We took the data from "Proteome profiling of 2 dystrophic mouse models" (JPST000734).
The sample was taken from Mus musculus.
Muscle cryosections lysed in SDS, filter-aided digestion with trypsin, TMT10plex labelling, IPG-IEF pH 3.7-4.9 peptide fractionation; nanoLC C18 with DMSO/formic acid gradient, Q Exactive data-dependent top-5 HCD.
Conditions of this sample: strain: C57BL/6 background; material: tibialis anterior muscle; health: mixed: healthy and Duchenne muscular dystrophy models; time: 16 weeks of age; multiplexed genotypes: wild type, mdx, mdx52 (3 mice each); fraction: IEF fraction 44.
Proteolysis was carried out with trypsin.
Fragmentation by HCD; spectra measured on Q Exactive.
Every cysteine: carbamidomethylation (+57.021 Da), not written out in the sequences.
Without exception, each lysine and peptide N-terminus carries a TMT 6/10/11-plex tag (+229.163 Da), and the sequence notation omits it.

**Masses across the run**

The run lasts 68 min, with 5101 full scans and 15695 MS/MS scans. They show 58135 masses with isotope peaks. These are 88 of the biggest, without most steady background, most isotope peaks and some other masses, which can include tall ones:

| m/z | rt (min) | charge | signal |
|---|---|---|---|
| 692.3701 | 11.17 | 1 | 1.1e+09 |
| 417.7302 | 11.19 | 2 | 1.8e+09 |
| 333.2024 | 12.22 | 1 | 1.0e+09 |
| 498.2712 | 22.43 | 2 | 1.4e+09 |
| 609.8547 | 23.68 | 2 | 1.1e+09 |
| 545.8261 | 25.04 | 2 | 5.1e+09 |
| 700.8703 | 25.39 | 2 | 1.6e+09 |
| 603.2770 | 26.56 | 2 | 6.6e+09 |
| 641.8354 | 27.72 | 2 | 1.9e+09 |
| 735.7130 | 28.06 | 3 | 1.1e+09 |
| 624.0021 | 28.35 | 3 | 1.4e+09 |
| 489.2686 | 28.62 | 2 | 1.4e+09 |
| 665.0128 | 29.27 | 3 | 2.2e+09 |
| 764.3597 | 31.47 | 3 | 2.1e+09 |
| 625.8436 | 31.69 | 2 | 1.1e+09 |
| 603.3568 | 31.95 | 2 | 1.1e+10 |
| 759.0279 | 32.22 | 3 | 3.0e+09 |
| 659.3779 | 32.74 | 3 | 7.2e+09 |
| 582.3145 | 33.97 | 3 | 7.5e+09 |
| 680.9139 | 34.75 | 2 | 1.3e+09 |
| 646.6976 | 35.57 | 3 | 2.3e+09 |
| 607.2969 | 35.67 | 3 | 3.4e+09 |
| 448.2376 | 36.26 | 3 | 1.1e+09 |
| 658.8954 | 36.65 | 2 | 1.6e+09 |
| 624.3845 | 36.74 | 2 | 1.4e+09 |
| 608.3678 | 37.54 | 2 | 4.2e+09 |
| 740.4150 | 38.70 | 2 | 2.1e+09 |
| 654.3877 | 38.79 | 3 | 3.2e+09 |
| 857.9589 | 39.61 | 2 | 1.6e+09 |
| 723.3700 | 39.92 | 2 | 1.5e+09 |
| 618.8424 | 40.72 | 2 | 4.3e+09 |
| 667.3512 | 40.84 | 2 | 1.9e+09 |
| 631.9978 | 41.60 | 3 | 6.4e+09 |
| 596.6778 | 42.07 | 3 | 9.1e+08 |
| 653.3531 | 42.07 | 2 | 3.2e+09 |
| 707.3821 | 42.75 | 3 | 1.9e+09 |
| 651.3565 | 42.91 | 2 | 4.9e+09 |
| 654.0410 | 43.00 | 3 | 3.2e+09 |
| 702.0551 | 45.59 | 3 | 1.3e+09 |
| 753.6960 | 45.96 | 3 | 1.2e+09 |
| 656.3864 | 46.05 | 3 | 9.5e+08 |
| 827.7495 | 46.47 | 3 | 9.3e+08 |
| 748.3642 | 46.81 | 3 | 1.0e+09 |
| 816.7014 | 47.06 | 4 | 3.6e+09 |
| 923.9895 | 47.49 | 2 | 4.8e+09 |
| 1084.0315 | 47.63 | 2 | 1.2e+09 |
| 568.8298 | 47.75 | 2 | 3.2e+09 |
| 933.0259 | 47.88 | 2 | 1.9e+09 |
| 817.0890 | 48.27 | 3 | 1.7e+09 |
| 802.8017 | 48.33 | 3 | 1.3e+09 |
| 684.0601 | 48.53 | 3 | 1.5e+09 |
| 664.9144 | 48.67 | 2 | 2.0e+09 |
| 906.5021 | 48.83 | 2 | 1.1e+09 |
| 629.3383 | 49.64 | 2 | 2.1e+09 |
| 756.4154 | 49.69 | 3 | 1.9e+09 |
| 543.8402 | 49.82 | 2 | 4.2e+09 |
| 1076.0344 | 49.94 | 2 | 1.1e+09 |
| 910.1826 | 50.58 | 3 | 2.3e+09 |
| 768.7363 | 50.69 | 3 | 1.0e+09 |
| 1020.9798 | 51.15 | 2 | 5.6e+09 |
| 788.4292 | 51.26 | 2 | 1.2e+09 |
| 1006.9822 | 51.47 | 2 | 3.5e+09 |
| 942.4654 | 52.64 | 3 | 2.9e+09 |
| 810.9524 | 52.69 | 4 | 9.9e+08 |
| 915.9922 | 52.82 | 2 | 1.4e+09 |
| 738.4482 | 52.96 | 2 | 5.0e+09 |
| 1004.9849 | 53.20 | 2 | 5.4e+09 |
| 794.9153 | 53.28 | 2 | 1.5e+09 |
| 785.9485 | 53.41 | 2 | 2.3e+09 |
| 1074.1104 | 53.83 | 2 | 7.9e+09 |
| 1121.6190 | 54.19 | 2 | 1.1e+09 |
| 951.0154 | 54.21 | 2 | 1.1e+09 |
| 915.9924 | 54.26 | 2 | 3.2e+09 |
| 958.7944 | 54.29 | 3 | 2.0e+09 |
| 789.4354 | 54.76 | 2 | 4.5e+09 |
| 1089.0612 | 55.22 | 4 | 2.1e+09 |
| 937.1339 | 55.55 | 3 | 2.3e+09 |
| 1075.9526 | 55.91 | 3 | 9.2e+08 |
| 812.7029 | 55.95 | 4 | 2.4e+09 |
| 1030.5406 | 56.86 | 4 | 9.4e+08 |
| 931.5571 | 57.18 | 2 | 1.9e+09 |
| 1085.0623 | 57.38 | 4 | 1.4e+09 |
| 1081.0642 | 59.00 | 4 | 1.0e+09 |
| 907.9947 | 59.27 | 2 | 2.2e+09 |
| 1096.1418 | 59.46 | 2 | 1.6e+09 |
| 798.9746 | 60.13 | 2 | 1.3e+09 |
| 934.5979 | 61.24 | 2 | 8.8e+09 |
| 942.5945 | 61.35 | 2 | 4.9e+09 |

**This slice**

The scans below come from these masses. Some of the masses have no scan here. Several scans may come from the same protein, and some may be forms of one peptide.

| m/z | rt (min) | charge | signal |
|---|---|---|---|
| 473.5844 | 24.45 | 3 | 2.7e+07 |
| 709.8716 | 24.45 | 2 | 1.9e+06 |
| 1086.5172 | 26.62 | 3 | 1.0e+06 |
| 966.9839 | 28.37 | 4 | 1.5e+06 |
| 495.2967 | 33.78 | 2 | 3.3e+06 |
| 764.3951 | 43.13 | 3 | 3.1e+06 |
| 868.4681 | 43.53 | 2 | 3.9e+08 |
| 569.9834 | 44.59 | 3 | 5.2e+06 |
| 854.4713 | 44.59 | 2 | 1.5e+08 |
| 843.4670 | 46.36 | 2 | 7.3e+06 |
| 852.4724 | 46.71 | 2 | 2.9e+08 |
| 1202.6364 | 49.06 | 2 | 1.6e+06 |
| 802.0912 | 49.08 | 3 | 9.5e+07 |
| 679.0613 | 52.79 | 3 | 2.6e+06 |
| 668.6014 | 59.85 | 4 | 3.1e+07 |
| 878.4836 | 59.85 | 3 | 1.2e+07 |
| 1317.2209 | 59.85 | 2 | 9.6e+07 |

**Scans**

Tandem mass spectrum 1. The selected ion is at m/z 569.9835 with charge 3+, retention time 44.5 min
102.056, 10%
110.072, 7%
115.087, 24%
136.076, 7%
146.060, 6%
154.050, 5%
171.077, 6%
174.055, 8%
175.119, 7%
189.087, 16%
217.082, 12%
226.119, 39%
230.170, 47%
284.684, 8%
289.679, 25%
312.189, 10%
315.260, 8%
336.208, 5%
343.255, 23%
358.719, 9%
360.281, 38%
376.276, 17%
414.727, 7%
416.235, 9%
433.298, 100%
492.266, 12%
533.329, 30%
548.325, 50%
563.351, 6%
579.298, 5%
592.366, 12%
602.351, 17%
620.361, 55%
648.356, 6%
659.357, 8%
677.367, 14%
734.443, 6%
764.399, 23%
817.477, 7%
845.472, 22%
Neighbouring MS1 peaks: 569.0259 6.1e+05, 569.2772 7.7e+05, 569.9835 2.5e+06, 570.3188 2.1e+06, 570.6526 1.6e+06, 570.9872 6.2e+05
Likeliest peptide: LW[+3.9949]SPQVSEDGK
Conf.: 90%
Protein: PDZ and LIM domain protein 3 (Pdlim3, A0A1B0GSX6)
Peak assignments:
* 433.298 = y2+
* 620.361 = b3+
* 548.325 = y3+
* 230.170 = whole tag
* 226.119 = PQ internal
* 533.329 = b2+
* 764.399 = y5+
* 343.255 = b1+
* 845.472 = b5+
* 602.351 = b3-H2O+
* 376.276 = y1+
* 189.087 = SE-CO internal
* 677.367 = y4+
* 217.082 = SE internal
* 592.366 = a3+
* 102.056 = imm E
* 315.260 = a1+
* 659.357 = y4-H2O+
* 817.477 = a5+

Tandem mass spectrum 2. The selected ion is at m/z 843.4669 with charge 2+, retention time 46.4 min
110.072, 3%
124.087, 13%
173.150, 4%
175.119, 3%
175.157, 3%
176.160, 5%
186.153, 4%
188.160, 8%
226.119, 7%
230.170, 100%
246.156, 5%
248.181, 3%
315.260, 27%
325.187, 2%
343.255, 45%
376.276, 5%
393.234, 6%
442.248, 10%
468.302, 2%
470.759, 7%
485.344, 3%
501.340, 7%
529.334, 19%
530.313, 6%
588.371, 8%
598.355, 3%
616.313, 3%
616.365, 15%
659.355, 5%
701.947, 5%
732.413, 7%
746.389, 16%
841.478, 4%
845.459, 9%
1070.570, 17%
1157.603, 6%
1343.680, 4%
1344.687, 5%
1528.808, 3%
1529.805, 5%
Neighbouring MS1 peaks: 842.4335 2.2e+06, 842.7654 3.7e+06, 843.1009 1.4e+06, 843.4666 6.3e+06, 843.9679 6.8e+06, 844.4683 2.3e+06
Likeliest peptide: LWSPQVSED[-18.0106]GK
Conf.: 85%
Protein: PDZ and LIM domain protein 3 (Pdlim3, A0A1B0GSX6)
Peak assignments:
* 230.170 = whole tag
* 343.255 = b1+
* 315.260 = a1+
* 529.334 = b2+
* 1070.570 = y8+
* 746.389 = y5+
* 616.365 = b3+
* 845.459 = y6+
* 588.371 = a3+
* 501.340 = a2+
* 226.119 = PQ internal
* 530.313 = y3+
* 1157.603 = y9+
* 376.276 = y1+
* 659.355 = y4+
* 1344.687 = y10+ isotope
* 841.478 = b5+
* 1343.680 = y10+
* 598.355 = b3-H2O+
* 325.187 = PQV internal

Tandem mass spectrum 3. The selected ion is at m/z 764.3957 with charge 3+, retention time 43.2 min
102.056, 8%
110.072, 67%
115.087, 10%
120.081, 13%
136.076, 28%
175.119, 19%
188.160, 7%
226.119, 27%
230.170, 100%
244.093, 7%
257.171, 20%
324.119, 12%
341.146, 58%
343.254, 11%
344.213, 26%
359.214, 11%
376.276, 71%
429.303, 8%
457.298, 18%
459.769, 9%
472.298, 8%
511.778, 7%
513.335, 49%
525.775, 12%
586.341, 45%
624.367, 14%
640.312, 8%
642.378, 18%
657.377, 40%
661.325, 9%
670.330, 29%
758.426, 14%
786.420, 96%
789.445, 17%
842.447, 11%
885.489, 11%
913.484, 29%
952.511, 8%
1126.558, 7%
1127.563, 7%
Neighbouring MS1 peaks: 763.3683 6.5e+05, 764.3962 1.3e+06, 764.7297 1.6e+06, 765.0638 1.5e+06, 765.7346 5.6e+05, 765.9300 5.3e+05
Likeliest peptide: NLEAEPQDVNYFEHK
Conf.: 99%
Protein: PDZ and LIM domain protein 3 (Pdlim3, A0A1B0GSX6)
Peak assignments:
* 230.170 = whole tag
* 786.420 = b5+
* 376.276 = y1+
* 110.072 = imm H
* 341.146 = PQD internal
* 513.335 = y2+
* 586.341 = b3+
* 657.377 = b4+
* 136.076 = imm Y
* 226.119 = PQ internal
* 344.213 = b1+
* 257.171 = y2++
* 457.298 = b2+
* 642.378 = y3+
* 789.445 = y4+
* 624.367 = y3-H2O+
* 758.426 = a5+
* 120.081 = imm F
* 102.056 = imm E
* 429.303 = a2+
* 952.511 = y5+
* 1127.563 = b8+ isotope
* 244.093 = QD internal
* 1126.558 = b8+

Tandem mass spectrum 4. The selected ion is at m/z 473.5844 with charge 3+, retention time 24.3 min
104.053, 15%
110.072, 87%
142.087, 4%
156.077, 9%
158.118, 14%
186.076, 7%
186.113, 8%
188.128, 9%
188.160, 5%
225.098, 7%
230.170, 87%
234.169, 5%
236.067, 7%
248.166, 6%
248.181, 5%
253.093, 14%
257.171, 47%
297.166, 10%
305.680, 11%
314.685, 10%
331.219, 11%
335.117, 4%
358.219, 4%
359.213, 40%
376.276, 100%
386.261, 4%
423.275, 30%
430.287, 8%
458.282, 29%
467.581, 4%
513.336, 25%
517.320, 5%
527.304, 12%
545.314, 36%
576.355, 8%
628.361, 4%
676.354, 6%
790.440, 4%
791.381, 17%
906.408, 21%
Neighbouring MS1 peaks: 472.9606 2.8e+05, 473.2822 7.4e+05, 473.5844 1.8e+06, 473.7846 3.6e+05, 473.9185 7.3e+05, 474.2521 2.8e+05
Likeliest peptide: EVSMDDHK
Conf.: 98%
Protein: Sodium/potassium-transporting ATPase subunit alpha-1 (Atp1a1, Q8VDN2)
Peak assignments:
* 376.276 = y1+
* 110.072 = imm H
* 230.170 = whole tag
* 257.171 = y2++
* 359.213 = b1+
* 545.314 = b3+
* 458.282 = b2+
* 513.336 = y2+
* 906.408 = b6+
* 791.381 = b5+
* 104.053 = imm M
* 253.093 = DH internal
* 527.304 = b3-H2O+
* 305.680 = y3-H2O++
* 331.219 = a1+
* 314.685 = y3++
* 430.287 = a2+
* 225.098 = DH-CO internal
* 676.354 = b4+
* 517.320 = a3+
* 467.581 = parent-H2O+++
* 628.361 = y3+

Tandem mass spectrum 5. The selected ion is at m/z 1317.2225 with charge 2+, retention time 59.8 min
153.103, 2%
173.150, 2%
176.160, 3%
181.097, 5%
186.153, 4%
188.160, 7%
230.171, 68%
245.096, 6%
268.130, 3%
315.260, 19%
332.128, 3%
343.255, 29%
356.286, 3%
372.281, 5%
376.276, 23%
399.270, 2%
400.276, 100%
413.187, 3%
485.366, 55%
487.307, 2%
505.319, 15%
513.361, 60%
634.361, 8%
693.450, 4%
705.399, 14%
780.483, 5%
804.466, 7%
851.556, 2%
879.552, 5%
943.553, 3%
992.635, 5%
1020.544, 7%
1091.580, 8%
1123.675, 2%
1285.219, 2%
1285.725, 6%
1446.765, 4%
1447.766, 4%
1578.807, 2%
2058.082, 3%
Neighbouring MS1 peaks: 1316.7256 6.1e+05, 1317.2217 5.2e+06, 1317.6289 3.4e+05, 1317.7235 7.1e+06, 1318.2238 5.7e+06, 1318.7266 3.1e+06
Likeliest peptide: LGIPM[+15.9949]SVLMGANIASEVAEEK
Conf.: 90%
Runners-up: LGIPMSVLM[+15.9949]GANIASEVAEEK (10%)
Same sequence; the site is what is uncertain.
Protein: Glycerol-3-phosphate dehydrogenase [NAD(+)], cytoplasmic (Gpd1, P13707)
Peak assignments, taking the likeliest candidate:
* 400.276 = b2+
* 230.171 = whole tag
* 513.361 = b3+
* 485.366 = a3+
* 343.255 = b1+
* 376.276 = y1+
* 315.260 = a1+
* 505.319 = y2+
* 705.399 = y4+
* 634.361 = y3+
* 1091.580 = y8+
* 1020.544 = y7+
* 804.466 = y5+
* 1285.725 = parent-CH4SO++ isotope
* 245.096 = PM[+15.9949] internal
* 879.552 = b7-CH4SO+
* 992.635 = b8-CH4SO+
* 372.281 = a2+
* 780.483 = b6-CH4SO+
* 1447.766 = y12+ isotope
* 693.450 = b5-CH4SO+
* 1446.765 = y12+
* 943.553 = b7+
* 332.128 = PM[+15.9949]S internal
* 1123.675 = b9-CH4SO+
* 1285.219 = parent-CH4SO++
* 487.307 = y2-H2O+

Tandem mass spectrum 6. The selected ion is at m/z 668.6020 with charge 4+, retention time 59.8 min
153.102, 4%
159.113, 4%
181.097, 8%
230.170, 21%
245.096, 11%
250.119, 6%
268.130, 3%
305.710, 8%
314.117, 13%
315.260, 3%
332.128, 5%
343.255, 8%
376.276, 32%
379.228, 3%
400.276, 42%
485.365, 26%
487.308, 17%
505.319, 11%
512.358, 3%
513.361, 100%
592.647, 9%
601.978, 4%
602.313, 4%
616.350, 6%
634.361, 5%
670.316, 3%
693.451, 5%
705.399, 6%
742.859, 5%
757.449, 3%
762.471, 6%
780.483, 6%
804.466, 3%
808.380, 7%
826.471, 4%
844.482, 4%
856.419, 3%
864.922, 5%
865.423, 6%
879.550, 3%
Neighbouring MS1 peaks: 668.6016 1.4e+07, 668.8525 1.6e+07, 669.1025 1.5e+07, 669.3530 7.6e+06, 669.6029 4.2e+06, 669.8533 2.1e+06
Against scan 5, the neutral mass is about 37.95 Da heavier. The peaks in common include that scan's b1+, b2+, b3+, y1+, y2+, y3+, y4+ and y5+.
Likeliest peptide: LGIPM[+15.9949]SVLMGANIASEVAEEK with a calcium ion in place of two protons (+37.947 Da) (unlocalised)
Conf.: 85%
Protein: Glycerol-3-phosphate dehydrogenase [NAD(+)], cytoplasmic (Gpd1, P13707)
Peak assignments:
* 513.361 = b3+
* 400.276 = b2+
* 376.276 = y1+
* 485.365 = a3+
* 230.170 = whole tag
* 487.308 = y2-H2O+
* 314.117 = PM[+15.9949]S-H2O internal
* 245.096 = PM[+15.9949] internal
* 505.319 = y2+
* 343.255 = b1+
* 808.380 = y13++
* 780.483 = b6-CH4SO+
* 865.423 = y14++ isotope
* 616.350 = y3-H2O+
* 705.399 = y4+
* 864.922 = y14++
* 693.451 = b5-CH4SO+
* 742.859 = y12++
* 634.361 = y3+
* 332.128 = PM[+15.9949]S internal
* 826.471 = b6-H2O+
* 844.482 = b6+
* 315.260 = a1+
* 757.449 = b5+
* 879.550 = b7-CH4SO+
* 670.316 = y10-NH3++
* 804.466 = y5+

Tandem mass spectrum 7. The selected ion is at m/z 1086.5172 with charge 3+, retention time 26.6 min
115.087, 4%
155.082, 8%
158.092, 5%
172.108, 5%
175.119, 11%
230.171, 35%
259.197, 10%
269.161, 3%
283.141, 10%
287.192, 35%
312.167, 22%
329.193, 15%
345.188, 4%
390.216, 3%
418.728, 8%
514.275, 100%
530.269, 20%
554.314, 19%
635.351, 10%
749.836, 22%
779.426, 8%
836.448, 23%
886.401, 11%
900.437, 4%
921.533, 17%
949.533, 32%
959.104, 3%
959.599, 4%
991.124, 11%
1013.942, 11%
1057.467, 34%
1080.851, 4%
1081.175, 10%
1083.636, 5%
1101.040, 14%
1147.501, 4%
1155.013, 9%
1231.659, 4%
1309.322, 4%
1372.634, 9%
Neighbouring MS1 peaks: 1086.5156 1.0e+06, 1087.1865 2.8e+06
Likeliest peptide: GPP[+15.9949]GPQGLPGQP[+15.9949]GTAGEP[+15.9949]GRDGNP[+15.9949]GSDGQPGR
Conf.: 35%
Protein: Collagen alpha-1(III) chain (Col3a1, P08121), if the peptide is right
Peak assignments:
* 514.275 = y5+
* 230.171 = whole tag
* 287.192 = b1+
* 1057.467 = y11+
* 949.533 = b8+
* 836.448 = b7+
* 749.836 = y15++
* 312.167 = y3-NH3+
* 554.314 = b4+
* 921.533 = a8+
* 329.193 = y3+
* 1101.040 = b21++
* 1013.942 = y21++
* 175.119 = y1+
* 886.401 = y9+
* 991.124 = y31+++
* 283.141 = GPQ internal
* 259.197 = a1+
* 1372.634 = b27++
* 1155.013 = y24++
* 155.082 = GP internal
* 779.426 = b6+
* 158.092 = y1-NH3+
* 1231.659 = b11+
* 1080.851 = parent-NH3+++

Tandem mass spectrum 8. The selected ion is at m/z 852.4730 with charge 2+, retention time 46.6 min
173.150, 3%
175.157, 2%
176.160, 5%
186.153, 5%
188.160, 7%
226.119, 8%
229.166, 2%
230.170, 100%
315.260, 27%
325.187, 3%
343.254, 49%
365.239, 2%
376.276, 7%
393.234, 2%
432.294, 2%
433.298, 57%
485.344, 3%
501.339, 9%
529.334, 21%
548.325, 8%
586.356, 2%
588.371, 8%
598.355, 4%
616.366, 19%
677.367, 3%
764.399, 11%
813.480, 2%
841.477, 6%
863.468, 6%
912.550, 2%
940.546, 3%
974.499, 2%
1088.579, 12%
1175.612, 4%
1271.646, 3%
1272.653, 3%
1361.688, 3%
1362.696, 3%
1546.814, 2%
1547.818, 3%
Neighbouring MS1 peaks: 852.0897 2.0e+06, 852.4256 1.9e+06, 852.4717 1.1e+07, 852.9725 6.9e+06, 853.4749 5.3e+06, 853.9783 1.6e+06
Compared with scan 1, the neutral mass is about 4.00 Da lighter. The peaks in common include scan 1's b1+, y1+, y2+, y3+, y4+ and y5+. Moved by the same mass: scan 1's b2+ to 529.334, b3+ to 616.366, b5+ to 841.477.
Likeliest peptide: LWSPQVSEDGK
Conf.: 99%
Protein: PDZ and LIM domain protein 3 (Pdlim3, A0A1B0GSX6)
Peak assignments:
* 230.170 = whole tag
* 433.298 = y2+
* 343.254 = b1+
* 315.260 = a1+
* 529.334 = b2+
* 616.366 = b3+
* 1088.579 = y8+
* 764.399 = y5+
* 501.339 = a2+
* 226.119 = PQ internal
* 548.325 = y3+
* 588.371 = a3+
* 376.276 = y1+
* 841.477 = b5+
* 863.468 = y6+
* 598.355 = b3-H2O+
* 1175.612 = y9+
* 677.367 = y4+
* 1362.696 = y10+ isotope
* 1272.653 = b9+ isotope
* 940.546 = b6+
* 325.187 = PQV internal
* 1271.646 = b9+
* 1361.688 = y10+
* 813.480 = a5+
* 974.499 = y7-NH3+
* 912.550 = a6+

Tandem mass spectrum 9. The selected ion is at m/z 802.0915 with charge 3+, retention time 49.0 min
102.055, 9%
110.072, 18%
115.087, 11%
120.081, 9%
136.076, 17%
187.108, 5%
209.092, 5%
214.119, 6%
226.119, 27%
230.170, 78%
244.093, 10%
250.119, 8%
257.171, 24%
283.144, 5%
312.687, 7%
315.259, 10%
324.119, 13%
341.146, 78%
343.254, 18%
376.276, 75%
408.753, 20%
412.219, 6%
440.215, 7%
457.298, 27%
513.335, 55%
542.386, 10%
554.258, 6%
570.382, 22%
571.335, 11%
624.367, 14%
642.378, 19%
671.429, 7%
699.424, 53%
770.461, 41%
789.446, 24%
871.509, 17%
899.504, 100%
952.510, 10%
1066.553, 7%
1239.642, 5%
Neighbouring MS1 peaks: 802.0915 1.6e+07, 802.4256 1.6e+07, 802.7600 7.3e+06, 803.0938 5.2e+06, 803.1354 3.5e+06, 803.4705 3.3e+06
Relative to scan 3, the neutral mass is about 113.09 Da heavier. Shared peaks include scan 3's y1+, y2+, y2++, y3+, y4+ and y5+. Moved by the same mass: scan 3's b1+ to 457.298 (b2+ here), b2+ to 570.382 (b3+ here), b3+ to 699.424 (b4+ here), b4+ to 770.461 (b5+ here), b5+ to 899.504 (b6+ here).
Likeliest peptide: INLEAEPQDVNYFEHK
Conf.: 99%
Protein: PDZ and LIM domain protein 3 (Pdlim3, A0A1B0GSX6)
Peak assignments:
* 899.504 = b6+
* 230.170 = whole tag
* 341.146 = PQD internal
* 376.276 = y1+
* 513.335 = y2+
* 699.424 = b4+
* 770.461 = b5+
* 226.119 = PQ internal
* 457.298 = b2+
* 789.446 = y4+
* 257.171 = y2++
* 570.382 = b3+
* 642.378 = y3+
* 110.072 = imm H
* 343.254 = b1+
* 136.076 = imm Y
* 871.509 = a6+
* 624.367 = y3-H2O+
* 952.510 = y5+
* 542.386 = a3+
* 244.093 = QD internal
* 315.259 = a1+
* 120.081 = imm F
* 102.055 = imm E
* 671.429 = a4+
* 312.687 = y3-H2O++
* 1066.553 = y6+
* 440.215 = PQDV internal
* 214.119 = VN internal
* 554.258 = PQDVN internal
* 1239.642 = b9+

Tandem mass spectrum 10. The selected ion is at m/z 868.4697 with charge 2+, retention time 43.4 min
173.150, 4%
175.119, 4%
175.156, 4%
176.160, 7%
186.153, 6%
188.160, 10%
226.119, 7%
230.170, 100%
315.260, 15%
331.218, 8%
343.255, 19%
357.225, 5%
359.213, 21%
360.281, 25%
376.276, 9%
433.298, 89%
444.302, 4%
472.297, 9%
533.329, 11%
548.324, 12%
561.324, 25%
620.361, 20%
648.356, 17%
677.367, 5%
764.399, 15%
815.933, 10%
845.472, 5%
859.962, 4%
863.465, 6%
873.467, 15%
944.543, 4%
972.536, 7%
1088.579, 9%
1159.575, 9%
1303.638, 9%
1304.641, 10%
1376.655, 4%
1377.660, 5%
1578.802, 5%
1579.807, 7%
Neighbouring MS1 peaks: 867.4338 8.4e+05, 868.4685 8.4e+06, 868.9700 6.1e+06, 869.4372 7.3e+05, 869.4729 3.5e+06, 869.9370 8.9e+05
Against scan 8, this peptide measures about 31.99 Da heavier. The peaks in common include that scan's b1+, y1+, y2+, y3+, y4+, y5+, y6+ and y8+. Moved by the same mass: scan 8's b2+ to 561.324, b3+ to 648.356, b5+ to 873.467, b6+ to 972.536, b9+ to 1303.638.
Likeliest peptide: LW[+31.9898]SPQVSEDGK
Conf.: 90%
Protein: PDZ and LIM domain protein 3 (Pdlim3, A0A1B0GSX6)
Peak assignments:
* 230.170 = whole tag
* 433.298 = y2+
* 561.324 = b2+
* 620.361 = a3+
* 343.255 = b1+
* 648.356 = b3+
* 315.260 = a1+
* 873.467 = b5+
* 764.399 = y5+
* 548.324 = y3+
* 533.329 = a2+
* 1304.641 = b9+ isotope
* 376.276 = y1+
* 1088.579 = y8+
* 1303.638 = b9+
* 226.119 = PQ internal
* 972.536 = b6+
* 863.465 = y6+
* 845.472 = a5+
* 1377.660 = y10-NH3+ isotope
* 677.367 = y4+
* 944.543 = a6+
* 1376.655 = y10-NH3+
* 859.962 = parent-NH3++

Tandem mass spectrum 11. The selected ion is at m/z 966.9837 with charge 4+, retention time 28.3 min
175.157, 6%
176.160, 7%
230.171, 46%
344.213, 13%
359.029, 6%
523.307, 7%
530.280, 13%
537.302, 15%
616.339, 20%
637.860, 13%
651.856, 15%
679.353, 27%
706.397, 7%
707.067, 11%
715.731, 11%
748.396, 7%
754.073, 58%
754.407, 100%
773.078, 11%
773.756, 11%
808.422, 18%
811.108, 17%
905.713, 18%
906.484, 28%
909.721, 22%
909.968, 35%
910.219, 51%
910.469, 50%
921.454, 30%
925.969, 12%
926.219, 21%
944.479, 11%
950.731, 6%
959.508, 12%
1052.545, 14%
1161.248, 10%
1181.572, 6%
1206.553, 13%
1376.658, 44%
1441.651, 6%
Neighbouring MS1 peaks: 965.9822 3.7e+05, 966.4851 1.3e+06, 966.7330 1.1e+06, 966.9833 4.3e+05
Likeliest peptide: no reliable match

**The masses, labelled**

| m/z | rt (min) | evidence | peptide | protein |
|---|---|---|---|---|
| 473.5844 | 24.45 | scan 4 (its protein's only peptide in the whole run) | EVSMDDHK | Atp1a1 (rests on one peptide) |
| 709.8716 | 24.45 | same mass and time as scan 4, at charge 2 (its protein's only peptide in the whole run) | EVSMDDHK | Atp1a1 (rests on one peptide) |
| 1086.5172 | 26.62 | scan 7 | GPP[+15.9949]GPQGLPGQP[+15.9949]GTAGEP[+15.9949]GRDGNP[+15.9949]GSDGQPGR (only a guess) | Col3a1, if the peptide is right |
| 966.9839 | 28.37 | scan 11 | unassigned | - |
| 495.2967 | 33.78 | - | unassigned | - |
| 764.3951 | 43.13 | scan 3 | NLEAEPQDVNYFEHK | Pdlim3 |
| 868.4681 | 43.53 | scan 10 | LW[+31.9898]SPQVSEDGK | Pdlim3 |
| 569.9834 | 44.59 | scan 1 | LW[+3.9949]SPQVSEDGK | Pdlim3 |
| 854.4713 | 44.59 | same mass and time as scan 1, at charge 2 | LW[+3.9949]SPQVSEDGK | Pdlim3 |
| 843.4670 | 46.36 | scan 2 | LWSPQVSED[-18.0106]GK | Pdlim3 |
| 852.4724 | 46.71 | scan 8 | LWSPQVSEDGK | Pdlim3 |
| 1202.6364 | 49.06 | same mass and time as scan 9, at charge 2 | INLEAEPQDVNYFEHK | Pdlim3 |
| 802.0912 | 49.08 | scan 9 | INLEAEPQDVNYFEHK | Pdlim3 |
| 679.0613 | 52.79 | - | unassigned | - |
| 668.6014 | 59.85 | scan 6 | LGIPM[+15.9949]SVLMGANIASEVAEEK, carrying a calcium ion in place of two protons (+37.947 Da) at an undetermined site | Gpd1 |
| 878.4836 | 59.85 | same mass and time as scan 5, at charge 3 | LGIPM[+15.9949]SVLMGANIASEVAEEK (site uncertain) | Gpd1 |
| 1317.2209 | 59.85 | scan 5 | LGIPM[+15.9949]SVLMGANIASEVAEEK (site uncertain) | Gpd1 |

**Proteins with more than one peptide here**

- Scans 1, 2, 3, 8, 9 and 10: 3 peptides of PDZ and LIM domain protein 3 (Pdlim3, A0A1B0GSX6). These scans cover residues 87-97 and 103-118 of its 364 residues.